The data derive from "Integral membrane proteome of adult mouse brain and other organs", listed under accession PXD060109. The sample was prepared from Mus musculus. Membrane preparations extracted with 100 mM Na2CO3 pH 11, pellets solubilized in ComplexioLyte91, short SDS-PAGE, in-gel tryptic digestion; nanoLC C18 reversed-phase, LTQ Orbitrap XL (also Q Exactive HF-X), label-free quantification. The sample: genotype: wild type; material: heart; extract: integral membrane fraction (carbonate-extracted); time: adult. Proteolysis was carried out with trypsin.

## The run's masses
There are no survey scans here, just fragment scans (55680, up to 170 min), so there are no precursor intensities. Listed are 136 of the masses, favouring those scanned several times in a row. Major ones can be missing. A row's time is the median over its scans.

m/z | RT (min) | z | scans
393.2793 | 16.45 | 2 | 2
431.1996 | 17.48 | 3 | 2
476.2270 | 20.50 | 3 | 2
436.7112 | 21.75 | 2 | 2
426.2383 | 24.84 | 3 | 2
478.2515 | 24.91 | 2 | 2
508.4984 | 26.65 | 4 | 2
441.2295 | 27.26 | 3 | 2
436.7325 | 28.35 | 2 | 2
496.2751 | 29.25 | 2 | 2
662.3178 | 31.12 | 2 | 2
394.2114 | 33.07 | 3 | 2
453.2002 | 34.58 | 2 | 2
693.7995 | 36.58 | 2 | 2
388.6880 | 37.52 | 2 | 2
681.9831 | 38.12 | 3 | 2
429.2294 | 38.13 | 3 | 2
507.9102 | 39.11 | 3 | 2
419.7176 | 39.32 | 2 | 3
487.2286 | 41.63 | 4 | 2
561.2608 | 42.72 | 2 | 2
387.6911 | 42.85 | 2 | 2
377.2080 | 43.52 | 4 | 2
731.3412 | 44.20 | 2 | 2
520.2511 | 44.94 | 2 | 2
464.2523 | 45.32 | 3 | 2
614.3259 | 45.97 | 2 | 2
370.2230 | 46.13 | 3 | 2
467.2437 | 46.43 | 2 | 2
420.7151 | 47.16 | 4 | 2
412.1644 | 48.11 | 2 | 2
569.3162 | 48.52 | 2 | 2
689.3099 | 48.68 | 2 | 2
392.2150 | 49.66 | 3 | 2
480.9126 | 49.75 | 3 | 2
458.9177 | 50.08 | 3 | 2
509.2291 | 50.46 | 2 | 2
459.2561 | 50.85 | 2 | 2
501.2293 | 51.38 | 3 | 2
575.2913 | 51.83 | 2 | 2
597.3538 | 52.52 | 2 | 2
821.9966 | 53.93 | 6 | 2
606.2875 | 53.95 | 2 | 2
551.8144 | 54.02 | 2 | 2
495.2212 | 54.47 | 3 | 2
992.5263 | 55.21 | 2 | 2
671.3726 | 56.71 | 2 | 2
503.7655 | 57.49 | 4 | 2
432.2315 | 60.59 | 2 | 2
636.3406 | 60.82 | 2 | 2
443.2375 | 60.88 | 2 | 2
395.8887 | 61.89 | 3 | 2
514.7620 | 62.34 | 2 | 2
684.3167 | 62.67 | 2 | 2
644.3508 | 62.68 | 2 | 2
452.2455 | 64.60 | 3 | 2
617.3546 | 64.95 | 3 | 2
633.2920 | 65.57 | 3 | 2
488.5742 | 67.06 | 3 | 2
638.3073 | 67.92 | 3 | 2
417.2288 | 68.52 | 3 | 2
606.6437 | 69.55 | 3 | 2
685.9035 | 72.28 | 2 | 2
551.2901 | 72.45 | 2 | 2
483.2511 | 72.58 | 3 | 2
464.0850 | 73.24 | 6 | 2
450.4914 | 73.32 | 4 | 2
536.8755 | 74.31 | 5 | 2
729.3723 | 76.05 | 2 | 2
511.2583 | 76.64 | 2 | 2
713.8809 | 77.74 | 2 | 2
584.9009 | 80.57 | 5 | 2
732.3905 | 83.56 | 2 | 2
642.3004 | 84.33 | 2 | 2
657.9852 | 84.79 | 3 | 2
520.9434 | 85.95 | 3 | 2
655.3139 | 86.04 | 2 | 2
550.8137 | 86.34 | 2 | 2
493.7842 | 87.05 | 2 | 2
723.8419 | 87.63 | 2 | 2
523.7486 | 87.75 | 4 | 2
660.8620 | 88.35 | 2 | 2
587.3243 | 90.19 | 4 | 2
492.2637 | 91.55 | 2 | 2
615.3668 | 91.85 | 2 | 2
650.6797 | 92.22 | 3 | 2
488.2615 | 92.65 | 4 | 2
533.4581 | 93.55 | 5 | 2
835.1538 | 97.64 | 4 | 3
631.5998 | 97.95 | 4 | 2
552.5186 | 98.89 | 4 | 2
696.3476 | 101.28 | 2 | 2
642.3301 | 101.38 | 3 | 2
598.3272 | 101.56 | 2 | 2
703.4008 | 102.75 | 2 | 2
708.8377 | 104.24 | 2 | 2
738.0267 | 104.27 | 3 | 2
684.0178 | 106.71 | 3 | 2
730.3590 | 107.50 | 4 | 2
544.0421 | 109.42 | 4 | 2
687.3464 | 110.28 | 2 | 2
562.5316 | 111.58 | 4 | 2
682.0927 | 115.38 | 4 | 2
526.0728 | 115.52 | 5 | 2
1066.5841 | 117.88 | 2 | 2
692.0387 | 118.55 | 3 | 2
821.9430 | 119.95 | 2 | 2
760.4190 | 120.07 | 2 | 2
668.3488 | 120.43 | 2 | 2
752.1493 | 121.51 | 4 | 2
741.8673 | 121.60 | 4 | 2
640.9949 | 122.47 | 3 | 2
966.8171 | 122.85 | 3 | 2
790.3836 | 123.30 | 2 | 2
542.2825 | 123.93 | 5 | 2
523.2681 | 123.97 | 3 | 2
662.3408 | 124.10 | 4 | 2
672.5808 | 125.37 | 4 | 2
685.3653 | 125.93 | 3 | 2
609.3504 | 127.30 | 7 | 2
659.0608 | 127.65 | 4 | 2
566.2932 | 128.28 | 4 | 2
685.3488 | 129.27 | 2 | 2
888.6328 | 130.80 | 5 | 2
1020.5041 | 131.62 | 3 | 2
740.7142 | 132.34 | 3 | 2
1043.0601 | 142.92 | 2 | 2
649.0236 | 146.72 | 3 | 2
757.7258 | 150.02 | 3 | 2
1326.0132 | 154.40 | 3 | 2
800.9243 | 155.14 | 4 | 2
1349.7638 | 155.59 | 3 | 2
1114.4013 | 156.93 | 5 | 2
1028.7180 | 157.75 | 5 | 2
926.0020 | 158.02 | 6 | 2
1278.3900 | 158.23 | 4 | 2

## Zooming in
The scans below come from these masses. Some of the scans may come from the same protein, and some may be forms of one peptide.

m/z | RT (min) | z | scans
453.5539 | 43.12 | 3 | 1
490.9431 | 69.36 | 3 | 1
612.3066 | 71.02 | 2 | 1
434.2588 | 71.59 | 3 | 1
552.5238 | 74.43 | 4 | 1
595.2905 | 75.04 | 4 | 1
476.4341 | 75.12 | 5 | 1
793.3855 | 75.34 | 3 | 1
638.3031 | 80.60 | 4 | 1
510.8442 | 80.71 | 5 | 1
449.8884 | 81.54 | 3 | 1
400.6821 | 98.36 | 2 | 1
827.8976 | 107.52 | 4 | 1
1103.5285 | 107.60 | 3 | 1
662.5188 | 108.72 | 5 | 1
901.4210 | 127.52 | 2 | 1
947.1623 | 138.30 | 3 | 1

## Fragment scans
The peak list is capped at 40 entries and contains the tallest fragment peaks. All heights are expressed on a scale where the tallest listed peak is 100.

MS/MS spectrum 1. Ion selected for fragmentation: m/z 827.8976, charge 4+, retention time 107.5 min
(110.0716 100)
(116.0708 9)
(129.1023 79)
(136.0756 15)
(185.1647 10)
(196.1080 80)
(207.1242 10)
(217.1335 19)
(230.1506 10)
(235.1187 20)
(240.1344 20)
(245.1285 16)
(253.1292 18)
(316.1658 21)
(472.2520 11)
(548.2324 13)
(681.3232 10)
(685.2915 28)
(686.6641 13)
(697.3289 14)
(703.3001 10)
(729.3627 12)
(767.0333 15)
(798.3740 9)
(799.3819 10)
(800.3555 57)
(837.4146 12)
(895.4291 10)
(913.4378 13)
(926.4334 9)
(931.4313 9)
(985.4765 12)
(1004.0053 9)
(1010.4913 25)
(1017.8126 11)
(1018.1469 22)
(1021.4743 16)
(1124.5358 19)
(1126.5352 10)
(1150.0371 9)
Proposed peptide: [Formyl]-TKPFAWGDGNHTLFHNPHVNPLPTGYEHP
Probability correct: 20%
Could also be: T[Formyl]KPFAWGDGNHTLFHNPHVNPLPTGYEHP 10%
The site of the modification is ambiguous.
Protein: Cytochrome c oxidase subunit 6A2, mitochondrial (Cox6a2, P43023), if the peptide is right
Annotated peaks (best match):
ion	m/z
imm. H	110.0716
y1	116.0708
imm. Y	136.0756
internal-PF-CO	217.1335
a2	230.1506
y2-H2O	235.1187
b2-H2O	240.1344
internal-PF	245.1285
y2	253.1292
internal-PFA	316.1658
internal-PTGYE	548.2324
y6-H2O	685.2915
y6	703.3001
y13 2+	729.3627
b20 3+	767.0333
b21 3+	799.3819
y7	800.3555
y8-H2O	895.4291
y8	913.4378
b16 2+	926.4334
b8	931.4313
y9	1010.4913
y27 3+	1017.8126
y27 3+ isotope	1018.1469
y10	1124.5358
b20 2+	1150.0371

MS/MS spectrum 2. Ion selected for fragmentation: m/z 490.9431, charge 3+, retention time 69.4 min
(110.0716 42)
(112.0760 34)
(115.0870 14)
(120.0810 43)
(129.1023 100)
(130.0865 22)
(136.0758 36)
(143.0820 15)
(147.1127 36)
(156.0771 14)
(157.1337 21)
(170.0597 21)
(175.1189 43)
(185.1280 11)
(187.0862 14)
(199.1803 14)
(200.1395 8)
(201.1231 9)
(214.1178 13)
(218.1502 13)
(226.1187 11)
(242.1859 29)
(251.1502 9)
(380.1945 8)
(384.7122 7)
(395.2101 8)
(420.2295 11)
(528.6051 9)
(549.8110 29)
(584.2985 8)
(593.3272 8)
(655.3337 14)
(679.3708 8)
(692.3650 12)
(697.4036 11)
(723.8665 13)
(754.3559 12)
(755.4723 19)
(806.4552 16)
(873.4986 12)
Proposed peptide: LATSPQGLLKEDAK
Probability correct: 99%
Could also be: none found
Protein: Laminin subunit alpha-2 (Lama2, Q60675)
Annotated peaks:
ion	m/z
y1-H2O	129.1023
y1-NH3	130.0865
y1	147.1127
a2	157.1337
b2	185.1280
y2-H2O	200.1395
y2-NH3	201.1231
y2	218.1502
y10 2+	549.8110
y11 2+	593.3272
b7	655.3337
y13 2+	679.3708
y8	873.4986

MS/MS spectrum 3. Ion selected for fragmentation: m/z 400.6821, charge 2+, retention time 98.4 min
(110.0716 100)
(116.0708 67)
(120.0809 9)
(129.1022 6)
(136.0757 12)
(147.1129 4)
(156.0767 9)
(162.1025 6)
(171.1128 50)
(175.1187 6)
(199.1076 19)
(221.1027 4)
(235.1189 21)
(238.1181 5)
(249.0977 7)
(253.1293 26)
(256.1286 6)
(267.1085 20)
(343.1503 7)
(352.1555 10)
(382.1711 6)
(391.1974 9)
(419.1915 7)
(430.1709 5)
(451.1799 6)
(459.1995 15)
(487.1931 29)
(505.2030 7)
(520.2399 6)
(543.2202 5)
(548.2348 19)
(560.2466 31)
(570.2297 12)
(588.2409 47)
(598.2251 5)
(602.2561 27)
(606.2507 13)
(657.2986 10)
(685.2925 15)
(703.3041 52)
Proposed peptide: PTGYEHP
Probability correct: 99%
Could also be: none found
Protein: Cytochrome c oxidase subunit 6A2, mitochondrial (Cox6a2, P43023)
Annotated peaks:
ion	m/z
imm. H	110.0716
y1	116.0708
imm. Y	136.0757
a2	171.1128
b2	199.1076
y2-H2O	235.1189
b3-H2O	238.1181
internal-EH-H2O	249.0977
y2	253.1293
b3	256.1286
internal-EH	267.1085
b6 2+	343.1503
y6 2+	352.1555
y3	382.1711
a4	391.1974
b4	419.1915
internal-YEH	430.1709
internal-TGYE	451.1799
internal-GYEH	487.1931
a5	520.2399
b5	548.2348
y5	602.2561
a6	657.2986
b6	685.2925
y6	703.3041

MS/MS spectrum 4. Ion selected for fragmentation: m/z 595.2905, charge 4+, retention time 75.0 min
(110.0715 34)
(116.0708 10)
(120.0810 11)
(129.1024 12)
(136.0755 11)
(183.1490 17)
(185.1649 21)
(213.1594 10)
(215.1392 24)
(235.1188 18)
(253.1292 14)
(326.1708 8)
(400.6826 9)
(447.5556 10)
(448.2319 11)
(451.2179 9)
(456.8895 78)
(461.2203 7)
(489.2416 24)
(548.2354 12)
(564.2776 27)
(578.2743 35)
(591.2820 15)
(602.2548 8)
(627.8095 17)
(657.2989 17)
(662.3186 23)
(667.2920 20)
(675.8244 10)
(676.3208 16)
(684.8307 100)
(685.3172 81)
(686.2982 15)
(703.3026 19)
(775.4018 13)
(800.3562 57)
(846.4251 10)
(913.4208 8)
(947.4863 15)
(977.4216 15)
Against scan 3, the neutral mass is about 1577.78 Da heavier. Recurring here: that scan's y1, y2, y5 and y6.
Proposed peptide: GNHTLFHNPHVNPLPTGYEHP
Probability correct: 99%
Could also be: none found
Protein: Cytochrome c oxidase subunit 6A2, mitochondrial (Cox6a2, P43023)
Annotated peaks:
ion	m/z
imm. H	110.0715
y1	116.0708
imm. F	120.0810
imm. Y	136.0755
internal-TL	215.1392
y2-H2O	235.1188
y2	253.1292
y7 2+	400.6826
internal-NPHV	448.2319
b12 3+	456.8895
b8 2+	461.2203
b13 3+	489.2416
internal-PTGYE	548.2354
b10 2+	578.2743
y5	602.2548
b11 2+	627.8095
b12-H2O 2+	675.8244
b12-NH3 2+	676.3208
b12 2+	684.8307
y6	703.3026
y7	800.3562

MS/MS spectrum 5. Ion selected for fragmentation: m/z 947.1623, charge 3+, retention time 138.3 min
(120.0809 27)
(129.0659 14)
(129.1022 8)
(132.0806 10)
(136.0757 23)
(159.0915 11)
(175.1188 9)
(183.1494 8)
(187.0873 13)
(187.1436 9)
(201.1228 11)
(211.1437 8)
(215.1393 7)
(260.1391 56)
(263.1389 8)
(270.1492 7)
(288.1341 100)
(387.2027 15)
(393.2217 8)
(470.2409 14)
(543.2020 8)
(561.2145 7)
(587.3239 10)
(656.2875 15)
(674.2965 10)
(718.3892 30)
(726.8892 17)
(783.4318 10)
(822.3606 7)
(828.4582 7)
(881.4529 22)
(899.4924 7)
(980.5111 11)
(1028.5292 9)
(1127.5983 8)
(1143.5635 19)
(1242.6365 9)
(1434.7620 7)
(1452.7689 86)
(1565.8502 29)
Proposed peptide: TWVTLSDEQTILPLVDEALQHTTTK
Probability correct: 90%
Could also be: none found
Protein: Laminin subunit alpha-2 (Lama2, Q60675)
Annotated peaks:
ion	m/z
y1-H2O	129.1022
imm. W	159.0915
internal-LP-CO	183.1494
internal-TL-CO	187.1436
internal-VT	201.1228
internal-LP	211.1437
internal-TL	215.1393
a2	260.1391
b2	288.1341
b3	387.2027
b4-H2O	470.2409
y13 2+	726.8892
y14 2+	783.4318
y7	828.4582
y8	899.4924
y9	1028.5292
y10	1143.5635
y11	1242.6365
y13-H2O	1434.7620
y13	1452.7689
y14	1565.8502

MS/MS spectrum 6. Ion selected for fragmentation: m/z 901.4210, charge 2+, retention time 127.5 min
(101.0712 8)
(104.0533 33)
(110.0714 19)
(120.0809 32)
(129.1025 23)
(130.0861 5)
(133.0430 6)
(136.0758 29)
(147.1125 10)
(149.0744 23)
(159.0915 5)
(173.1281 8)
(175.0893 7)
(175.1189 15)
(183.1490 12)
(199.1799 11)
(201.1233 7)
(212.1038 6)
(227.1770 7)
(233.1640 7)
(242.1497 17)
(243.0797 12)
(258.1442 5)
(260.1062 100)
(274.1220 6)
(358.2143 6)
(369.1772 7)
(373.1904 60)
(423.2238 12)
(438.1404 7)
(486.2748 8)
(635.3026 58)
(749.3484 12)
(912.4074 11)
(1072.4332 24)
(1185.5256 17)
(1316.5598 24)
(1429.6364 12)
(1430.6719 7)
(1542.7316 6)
Proposed peptide: MQLIMLC[Carbamidomethyl]YNPDFEK
Probability correct: 99%
Could also be: none found
Protein: Glutathione S-transferase Mu 1 (Gstm1, P10649)
Annotated peaks:
ion	m/z
imm. Q	101.0712
imm. M	104.0533
imm. F	120.0809
y1-H2O	129.1025
y1-NH3	130.0861
imm. C(cam)	133.0430
imm. Y	136.0758
y1	147.1125
internal-LI-CO	199.1799
internal-NP	212.1038
internal-LI	227.1770
internal-QL	242.1497
b2-NH3	243.0797
y2-H2O	258.1442
b2	260.1062
internal-LC[Carbamidomethyl]	274.1220
internal-LIM	358.2143
b3	373.1904
y3	423.2238
internal-C[Carbamidomethyl]YN	438.1404
b4	486.2748
y5	635.3026
y6	749.3484
y7	912.4074
y8	1072.4332
y9	1185.5256
y10	1316.5598
y11	1429.6364
y12	1542.7316

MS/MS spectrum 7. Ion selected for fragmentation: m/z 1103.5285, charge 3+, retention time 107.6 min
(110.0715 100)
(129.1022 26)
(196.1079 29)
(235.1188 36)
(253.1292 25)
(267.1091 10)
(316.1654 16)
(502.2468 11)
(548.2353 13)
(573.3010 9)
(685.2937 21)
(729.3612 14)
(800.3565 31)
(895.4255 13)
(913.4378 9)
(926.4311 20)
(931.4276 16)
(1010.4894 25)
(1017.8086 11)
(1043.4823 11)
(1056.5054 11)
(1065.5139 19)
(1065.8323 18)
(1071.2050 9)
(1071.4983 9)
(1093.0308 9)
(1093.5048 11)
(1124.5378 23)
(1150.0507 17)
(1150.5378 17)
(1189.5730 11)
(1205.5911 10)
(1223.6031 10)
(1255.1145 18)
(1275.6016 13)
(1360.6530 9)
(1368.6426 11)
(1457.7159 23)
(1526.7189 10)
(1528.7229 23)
Proposed peptide: T[Formyl]KPFAWGDGNHTLFHNPHVNPLPTGYEHP
Probability correct: 15%
Could also be: [Formyl]-TKPFAWGDGNHTLFHNPHVNPLPTGYEHP 10%; TK[Formyl]PFAWGDGNHTLFHNPHVNPLPTGYEHP 5%
The site of the modification is ambiguous.
Protein: Cytochrome c oxidase subunit 6A2, mitochondrial (Cox6a2, P43023), if the peptide is right
Annotated peaks (best match):
ion	m/z
imm. H	110.0715
y2-H2O	235.1188
y2	253.1292
internal-EH	267.1091
internal-PFA	316.1654
internal-PFAW	502.2468
internal-PTGYE	548.2353
b5	573.3010
y6-H2O	685.2937
y13 2+	729.3612
y7	800.3565
y8-H2O	895.4255
y8	913.4378
b16 2+	926.4311
b8	931.4276
y9	1010.4894
y27 3+	1017.8086
b18 2+	1043.4823
b19 2+	1093.0308
y10	1124.5378
b20 2+	1150.0507
y21 2+	1189.5730
y11-H2O	1205.5911
y11	1223.6031
b22 2+	1255.1145
y23 2+	1275.6016
y12	1360.6530
y24 2+	1368.6426
y13	1457.7159
b27 2+	1528.7229

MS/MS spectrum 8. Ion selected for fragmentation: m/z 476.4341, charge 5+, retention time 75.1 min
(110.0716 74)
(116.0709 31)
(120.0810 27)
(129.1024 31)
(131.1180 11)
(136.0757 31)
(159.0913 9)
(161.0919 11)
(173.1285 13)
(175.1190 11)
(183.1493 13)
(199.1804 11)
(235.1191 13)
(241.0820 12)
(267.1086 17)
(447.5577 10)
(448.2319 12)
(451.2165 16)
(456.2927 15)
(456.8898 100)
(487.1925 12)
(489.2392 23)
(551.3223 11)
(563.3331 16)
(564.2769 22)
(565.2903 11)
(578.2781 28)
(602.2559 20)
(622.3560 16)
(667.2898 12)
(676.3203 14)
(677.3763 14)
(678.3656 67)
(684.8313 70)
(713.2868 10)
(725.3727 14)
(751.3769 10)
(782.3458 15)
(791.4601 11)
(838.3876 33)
The same neutral mass as scan 4, at another charge and at about the same time. The peaks in common include scan 4's b10 2+, b12 2+, b12 3+, b13 3+, y1 and y5.
Proposed peptide: GNHTLFHNPHVNPLPTGYEHP
Probability correct: 80%
Could also be: none found
Protein: Cytochrome c oxidase subunit 6A2, mitochondrial (Cox6a2, P43023), if the peptide is right
Annotated peaks:
ion	m/z
imm. H	110.0716
y1	116.0709
imm. F	120.0810
imm. Y	136.0757
y2-H2O	235.1191
internal-EH	267.1086
internal-NPHV	448.2319
b12 3+	456.8898
internal-GYEH	487.1925
b13 3+	489.2392
b10 2+	578.2781
y5	602.2559
b12-NH3 2+	676.3203
b12 2+	684.8313
y7-H2O	782.3458

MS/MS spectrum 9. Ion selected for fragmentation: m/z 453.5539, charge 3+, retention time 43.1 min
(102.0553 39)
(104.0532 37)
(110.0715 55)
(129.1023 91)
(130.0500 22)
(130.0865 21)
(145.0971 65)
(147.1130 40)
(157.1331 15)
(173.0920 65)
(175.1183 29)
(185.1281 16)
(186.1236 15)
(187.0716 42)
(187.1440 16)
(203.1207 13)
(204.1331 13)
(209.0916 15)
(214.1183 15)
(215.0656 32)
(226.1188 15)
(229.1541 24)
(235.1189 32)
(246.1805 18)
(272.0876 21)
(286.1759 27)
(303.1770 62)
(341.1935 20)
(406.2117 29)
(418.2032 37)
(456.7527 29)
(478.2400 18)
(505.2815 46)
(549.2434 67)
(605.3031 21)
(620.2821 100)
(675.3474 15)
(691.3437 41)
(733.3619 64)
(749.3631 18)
Proposed peptide: not identified

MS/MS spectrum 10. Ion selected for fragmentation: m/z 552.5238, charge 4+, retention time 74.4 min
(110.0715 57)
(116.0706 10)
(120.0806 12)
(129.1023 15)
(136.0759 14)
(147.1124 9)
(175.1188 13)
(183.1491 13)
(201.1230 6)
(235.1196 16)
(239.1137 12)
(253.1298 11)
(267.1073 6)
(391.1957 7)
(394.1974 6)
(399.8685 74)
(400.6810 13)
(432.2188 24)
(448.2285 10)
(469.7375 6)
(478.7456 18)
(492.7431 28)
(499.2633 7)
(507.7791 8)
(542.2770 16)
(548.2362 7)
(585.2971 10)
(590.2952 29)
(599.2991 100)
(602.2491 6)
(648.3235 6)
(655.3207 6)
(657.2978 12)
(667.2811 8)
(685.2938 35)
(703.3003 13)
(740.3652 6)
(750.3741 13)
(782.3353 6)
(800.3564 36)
Relative to scan 4, the neutral mass is about 171.07 Da lighter. Recurring here: that scan's y1, y2, y6, y7 and y7 2+. Shifted by that mass, divided by the ion's charge: scan 4's b10 2+ to 492.7431 (b8 2+ here), b11 2+ to 542.2770 (b9 2+ here), b12 2+ to 599.2991 (b10 2+ here), b12 3+ to 399.8685 (b10 3+ here), b13 3+ to 432.2188 (b11 3+ here).
Proposed peptide: HTLFHNPHVNPLPTGYEHP
Probability correct: 99%
Could also be: none found
Protein: Cytochrome c oxidase subunit 6A2, mitochondrial (Cox6a2, P43023)
Annotated peaks:
ion	m/z
imm. H	110.0715
y1	116.0706
imm. F	120.0806
imm. Y	136.0759
y2-H2O	235.1196
b2	239.1137
y2	253.1298
internal-EH	267.1073
b10 3+	399.8685
y7 2+	400.6810
b11 3+	432.2188
internal-NPHV	448.2285
b8 2+	492.7431
b4	499.2633
b9 2+	542.2770
internal-PTGYE	548.2362
b10-H2O 2+	590.2952
b10 2+	599.2991
y6-H2O	685.2938
y6	703.3003
b6	750.3741
y7	800.3564

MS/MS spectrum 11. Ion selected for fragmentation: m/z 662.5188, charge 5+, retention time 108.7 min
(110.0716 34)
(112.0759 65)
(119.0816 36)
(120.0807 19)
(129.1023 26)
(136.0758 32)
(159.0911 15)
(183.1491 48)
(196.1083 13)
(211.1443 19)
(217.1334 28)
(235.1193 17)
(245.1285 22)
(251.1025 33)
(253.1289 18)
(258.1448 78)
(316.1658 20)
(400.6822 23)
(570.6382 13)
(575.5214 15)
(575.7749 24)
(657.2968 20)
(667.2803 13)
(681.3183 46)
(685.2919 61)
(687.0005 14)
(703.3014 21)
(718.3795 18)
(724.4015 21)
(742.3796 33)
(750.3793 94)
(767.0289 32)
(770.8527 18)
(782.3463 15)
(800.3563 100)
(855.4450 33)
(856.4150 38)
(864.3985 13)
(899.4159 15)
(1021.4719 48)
Proposed peptide: T[Formyl]KPFAWGDGNHTLFHNPHVNPLPTGYEHP
Probability correct: 15%
Could also be: TK[Formyl]PFAWGDGNHTLFHNPHVNPLPTGYEHP 10%; [Formyl]-TKPFAWGDGNHTLFHNPHVNPLPTGYEHP 10%
The site of the modification is ambiguous.
Protein: Cytochrome c oxidase subunit 6A2, mitochondrial (Cox6a2, P43023), if the peptide is right
Annotated peaks (best match):
ion	m/z
imm. H	110.0716
imm. F	120.0807
imm. Y	136.0758
imm. W	159.0911
y2-H2O	235.1193
y2	253.1289
b2	258.1448
internal-PFA	316.1658
y7 2+	400.6822
y6-H2O	685.2919
y6	703.3014
b20 3+	767.0289
y7-H2O	782.3463
y7	800.3563

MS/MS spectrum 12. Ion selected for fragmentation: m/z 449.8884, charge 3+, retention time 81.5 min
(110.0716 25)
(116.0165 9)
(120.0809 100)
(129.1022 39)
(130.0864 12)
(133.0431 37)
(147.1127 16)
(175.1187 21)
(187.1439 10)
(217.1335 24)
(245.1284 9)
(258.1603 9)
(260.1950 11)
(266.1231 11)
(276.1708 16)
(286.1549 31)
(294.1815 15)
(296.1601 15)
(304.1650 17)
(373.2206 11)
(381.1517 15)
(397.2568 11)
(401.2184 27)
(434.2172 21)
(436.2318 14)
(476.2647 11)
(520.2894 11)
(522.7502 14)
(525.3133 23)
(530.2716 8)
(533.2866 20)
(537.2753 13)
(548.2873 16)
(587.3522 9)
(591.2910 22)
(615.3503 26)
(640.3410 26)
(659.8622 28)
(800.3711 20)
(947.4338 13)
Proposed peptide: EVIDM[Oxidation]ELTPER
Probability correct: 55%
Could also be: EFFISM[Oxidation]SETIK 10%
More than one sequence is compatible with the scan.
Protein: E3 ubiquitin-protein ligase RNF213 (Rnf213, E9Q555), if the peptide is right
Annotated peaks (best match):
ion	m/z
y1	175.1187
y2-H2O	286.1549
y2	304.1650
y3	401.2184
y5	615.3503
b8	947.4338

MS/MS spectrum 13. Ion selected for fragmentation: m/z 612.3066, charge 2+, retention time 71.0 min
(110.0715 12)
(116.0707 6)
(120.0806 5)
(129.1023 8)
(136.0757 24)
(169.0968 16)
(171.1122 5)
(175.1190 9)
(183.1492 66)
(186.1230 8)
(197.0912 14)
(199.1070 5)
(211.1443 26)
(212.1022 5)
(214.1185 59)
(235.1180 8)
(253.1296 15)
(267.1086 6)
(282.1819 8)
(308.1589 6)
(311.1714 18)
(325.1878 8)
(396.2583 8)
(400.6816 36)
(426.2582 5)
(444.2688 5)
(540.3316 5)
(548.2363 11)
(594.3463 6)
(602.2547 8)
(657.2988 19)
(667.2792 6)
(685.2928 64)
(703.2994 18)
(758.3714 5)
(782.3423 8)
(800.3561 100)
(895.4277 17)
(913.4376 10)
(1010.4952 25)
Against scan 3, the neutral mass is about 423.25 Da heavier. Recurring here: that scan's y1, y2, y5 and y6.
Proposed peptide: VNPLPTGYEHP
Probability correct: 99%
Could also be: none found
Protein: Cytochrome c oxidase subunit 6A2, mitochondrial (Cox6a2, P43023)
Annotated peaks:
ion	m/z
imm. H	110.0715
y1	116.0707
imm. Y	136.0757
internal-PT-CO	171.1122
internal-PL-CO	183.1492
a2	186.1230
b2-NH3	197.0912
internal-PT	199.1070
internal-PL	211.1443
internal-NP	212.1022
b2	214.1185
y2-H2O	235.1180
y2	253.1296
internal-EH	267.1086
b3	311.1714
internal-NPL	325.1878
y7 2+	400.6816
internal-PTGYE	548.2363
y5	602.2547
y6-H2O	685.2928
y6	703.2994
y7-H2O	782.3423
y7	800.3561
y8-H2O	895.4277
y8	913.4376
y9	1010.4952

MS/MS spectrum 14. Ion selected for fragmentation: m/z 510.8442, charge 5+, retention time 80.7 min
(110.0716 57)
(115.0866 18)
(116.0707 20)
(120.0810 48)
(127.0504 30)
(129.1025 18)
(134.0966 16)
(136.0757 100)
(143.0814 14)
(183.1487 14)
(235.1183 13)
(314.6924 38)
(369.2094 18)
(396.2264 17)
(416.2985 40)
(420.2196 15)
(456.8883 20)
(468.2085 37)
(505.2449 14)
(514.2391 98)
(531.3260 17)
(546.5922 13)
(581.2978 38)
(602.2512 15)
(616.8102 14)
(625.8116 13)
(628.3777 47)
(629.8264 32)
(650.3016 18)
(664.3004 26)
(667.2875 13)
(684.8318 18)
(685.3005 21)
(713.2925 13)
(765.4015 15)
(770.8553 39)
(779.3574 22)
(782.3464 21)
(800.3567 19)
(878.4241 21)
Relative to scan 4, this peptide measures about 172.05 Da heavier. Recurring here: scan 4's y1, y5 and y7. Shifted by that mass, divided by the ion's charge: that scan's b10 2+ to 664.3004 (b12 2+ here), b12 2+ to 770.8553 (b14 2+ here), b12 3+ to 514.2391 (b14 3+ here), b13 3+ to 546.5922 (b15 3+ here).
Proposed peptide: GDGNHTLFHNPHVNPLPTGYEHP
Probability correct: 90%
Could also be: none found
Protein: Cytochrome c oxidase subunit 6A2, mitochondrial (Cox6a2, P43023)
Annotated peaks:
ion	m/z
imm. H	110.0716
y1	116.0707
imm. F	120.0810
imm. Y	136.0757
y2-H2O	235.1183
b14 3+	514.2391
b15 3+	546.5922
y5	602.2512
b12 2+	664.3004
y6-H2O	685.3005
b14 2+	770.8553
y7-H2O	782.3464
y7	800.3567

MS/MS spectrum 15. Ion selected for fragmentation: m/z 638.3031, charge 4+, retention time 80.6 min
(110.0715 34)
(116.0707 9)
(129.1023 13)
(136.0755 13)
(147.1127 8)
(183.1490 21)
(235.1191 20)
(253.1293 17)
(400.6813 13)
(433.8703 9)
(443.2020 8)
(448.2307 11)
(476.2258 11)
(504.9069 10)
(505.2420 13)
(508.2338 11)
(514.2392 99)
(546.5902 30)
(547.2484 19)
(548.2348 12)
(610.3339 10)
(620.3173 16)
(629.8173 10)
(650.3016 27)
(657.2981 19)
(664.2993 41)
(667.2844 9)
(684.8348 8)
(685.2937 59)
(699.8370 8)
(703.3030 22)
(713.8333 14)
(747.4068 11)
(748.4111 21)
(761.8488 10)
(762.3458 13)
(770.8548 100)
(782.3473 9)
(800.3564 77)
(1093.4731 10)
Same neutral mass as scan 14, at another charge and at about the same time. The peaks in common include that scan's b12 2+, b14 2+, b14 3+, b15 3+, y1 and y7.
Proposed peptide: GDGNHTLFHNPHVNPLPTGYEHP
Probability correct: 90%
Could also be: none found
Protein: Cytochrome c oxidase subunit 6A2, mitochondrial (Cox6a2, P43023)
Annotated peaks:
ion	m/z
imm. H	110.0715
y1	116.0707
imm. Y	136.0755
y2-H2O	235.1191
y2	253.1293
y7 2+	400.6813
b12 3+	443.2020
internal-NPHV	448.2307
b13 3+	476.2258
b14 3+	514.2392
b15 3+	546.5902
b10 2+	547.2484
internal-PTGYE	548.2348
b12 2+	664.2993
y6-H2O	685.2937
y6	703.3030
b13 2+	713.8333
b14-H2O 2+	761.8488
b14-NH3 2+	762.3458
b14 2+	770.8548
y7-H2O	782.3473
y7	800.3564
b10	1093.4731

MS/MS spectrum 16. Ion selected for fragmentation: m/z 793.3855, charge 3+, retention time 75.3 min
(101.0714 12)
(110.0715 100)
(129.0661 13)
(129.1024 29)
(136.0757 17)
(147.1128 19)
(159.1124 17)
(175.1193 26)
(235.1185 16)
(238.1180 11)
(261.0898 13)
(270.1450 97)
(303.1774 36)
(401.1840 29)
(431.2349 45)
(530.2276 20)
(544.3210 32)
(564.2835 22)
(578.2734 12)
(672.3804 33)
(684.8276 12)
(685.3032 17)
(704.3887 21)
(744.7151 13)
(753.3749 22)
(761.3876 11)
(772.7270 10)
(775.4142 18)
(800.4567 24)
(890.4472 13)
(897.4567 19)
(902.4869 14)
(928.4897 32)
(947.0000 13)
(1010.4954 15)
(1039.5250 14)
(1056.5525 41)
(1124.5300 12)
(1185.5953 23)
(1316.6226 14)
Proposed peptide: GNHTLFHNPHVNPLPTGYEHP
Probability correct: 60%
Could also be: none found
Protein: Cytochrome c oxidase subunit 6A2, mitochondrial (Cox6a2, P43023), if the peptide is right
Annotated peaks:
ion	m/z
imm. H	110.0715
imm. Y	136.0757
y2-H2O	235.1185
b10 2+	578.2734
b12 2+	684.8276
y6-H2O	685.3032
y9	1010.4954
y10	1124.5300

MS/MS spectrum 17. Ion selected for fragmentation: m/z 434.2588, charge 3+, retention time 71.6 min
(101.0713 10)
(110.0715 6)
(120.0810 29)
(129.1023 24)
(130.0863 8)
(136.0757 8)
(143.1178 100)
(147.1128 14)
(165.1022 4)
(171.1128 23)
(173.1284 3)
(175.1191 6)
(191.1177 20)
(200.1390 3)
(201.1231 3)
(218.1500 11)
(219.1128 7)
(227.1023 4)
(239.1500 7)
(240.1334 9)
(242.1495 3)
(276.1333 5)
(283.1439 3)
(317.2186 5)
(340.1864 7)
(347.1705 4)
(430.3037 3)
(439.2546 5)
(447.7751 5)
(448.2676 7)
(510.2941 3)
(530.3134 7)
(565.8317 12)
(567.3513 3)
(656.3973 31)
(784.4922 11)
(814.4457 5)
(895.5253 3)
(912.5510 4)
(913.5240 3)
Proposed peptide: GIAFQKPEIVAK
Probability correct: 99%
Could also be: none found
Protein: Laminin subunit alpha-2 (Lama2, Q60675)
Annotated peaks:
ion	m/z
imm. Q	101.0713
imm. F	120.0810
y1-H2O	129.1023
y1-NH3	130.0863
a2	143.1178
y1	147.1128
b2	171.1128
internal-AF-CO	191.1177
y2-H2O	200.1390
y2-NH3	201.1231
y2	218.1500
internal-AF	219.1128
internal-PE	227.1023
b3	242.1495
internal-FQ	276.1333
y3	317.2186
internal-PEI	340.1864
internal-AFQ	347.1705
y4	430.3037
internal-PEIV	439.2546
y8-H2O 2+	447.7751
y8-NH3 2+	448.2676
internal-PEIVA	510.2941
y9 2+	530.3134
y10 2+	565.8317
y6	656.3973
y7	784.4922
y8-NH3	895.5253
y8	912.5510

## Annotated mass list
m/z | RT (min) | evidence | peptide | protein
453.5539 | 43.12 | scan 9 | unknown | -
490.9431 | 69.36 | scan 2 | LATSPQGLLKEDAK | Lama2
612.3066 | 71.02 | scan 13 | VNPLPTGYEHP | Cox6a2
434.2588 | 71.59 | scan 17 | GIAFQKPEIVAK | Lama2
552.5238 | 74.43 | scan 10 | HTLFHNPHVNPLPTGYEHP | Cox6a2
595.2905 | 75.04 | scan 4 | GNHTLFHNPHVNPLPTGYEHP | Cox6a2
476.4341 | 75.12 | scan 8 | GNHTLFHNPHVNPLPTGYEHP (uncertain) | Cox6a2, if the peptide is right
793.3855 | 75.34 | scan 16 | GNHTLFHNPHVNPLPTGYEHP (uncertain) | Cox6a2, if the peptide is right
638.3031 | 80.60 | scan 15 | GDGNHTLFHNPHVNPLPTGYEHP | Cox6a2
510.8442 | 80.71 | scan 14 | GDGNHTLFHNPHVNPLPTGYEHP | Cox6a2
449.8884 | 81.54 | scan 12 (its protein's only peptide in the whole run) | EVIDM[Oxidation]ELTPER (uncertain) | Rnf213, if the peptide is right (rests on one peptide)
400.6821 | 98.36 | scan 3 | PTGYEHP | Cox6a2
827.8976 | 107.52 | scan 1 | [Formyl]-TKPFAWGDGNHTLFHNPHVNPLPTGYEHP (only a guess) | Cox6a2, if the peptide is right
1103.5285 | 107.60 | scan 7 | T[Formyl]KPFAWGDGNHTLFHNPHVNPLPTGYEHP (only a guess) | Cox6a2, if the peptide is right
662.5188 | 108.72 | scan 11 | T[Formyl]KPFAWGDGNHTLFHNPHVNPLPTGYEHP (only a guess) | Cox6a2, if the peptide is right
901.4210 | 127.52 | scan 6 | MQLIMLC[Carbamidomethyl]YNPDFEK | Gstm1
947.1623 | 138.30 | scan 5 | TWVTLSDEQTILPLVDEALQHTTTK | Lama2

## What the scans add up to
- Scans 2, 5 and 17: 3 peptides of Laminin subunit alpha-2 (Lama2, Q60675). These scans cover residues 1180-1216 and 1951-1964 of its 3118 residues.
- Scans 3, 4, 10, 13, 14 and 15: 5 peptides of Cytochrome c oxidase subunit 6A2, mitochondrial (Cox6a2, P43023). These scans cover residues 75-97 of its 97 residues. Scans 1, 7, 8, 11 and 16 may belong here too.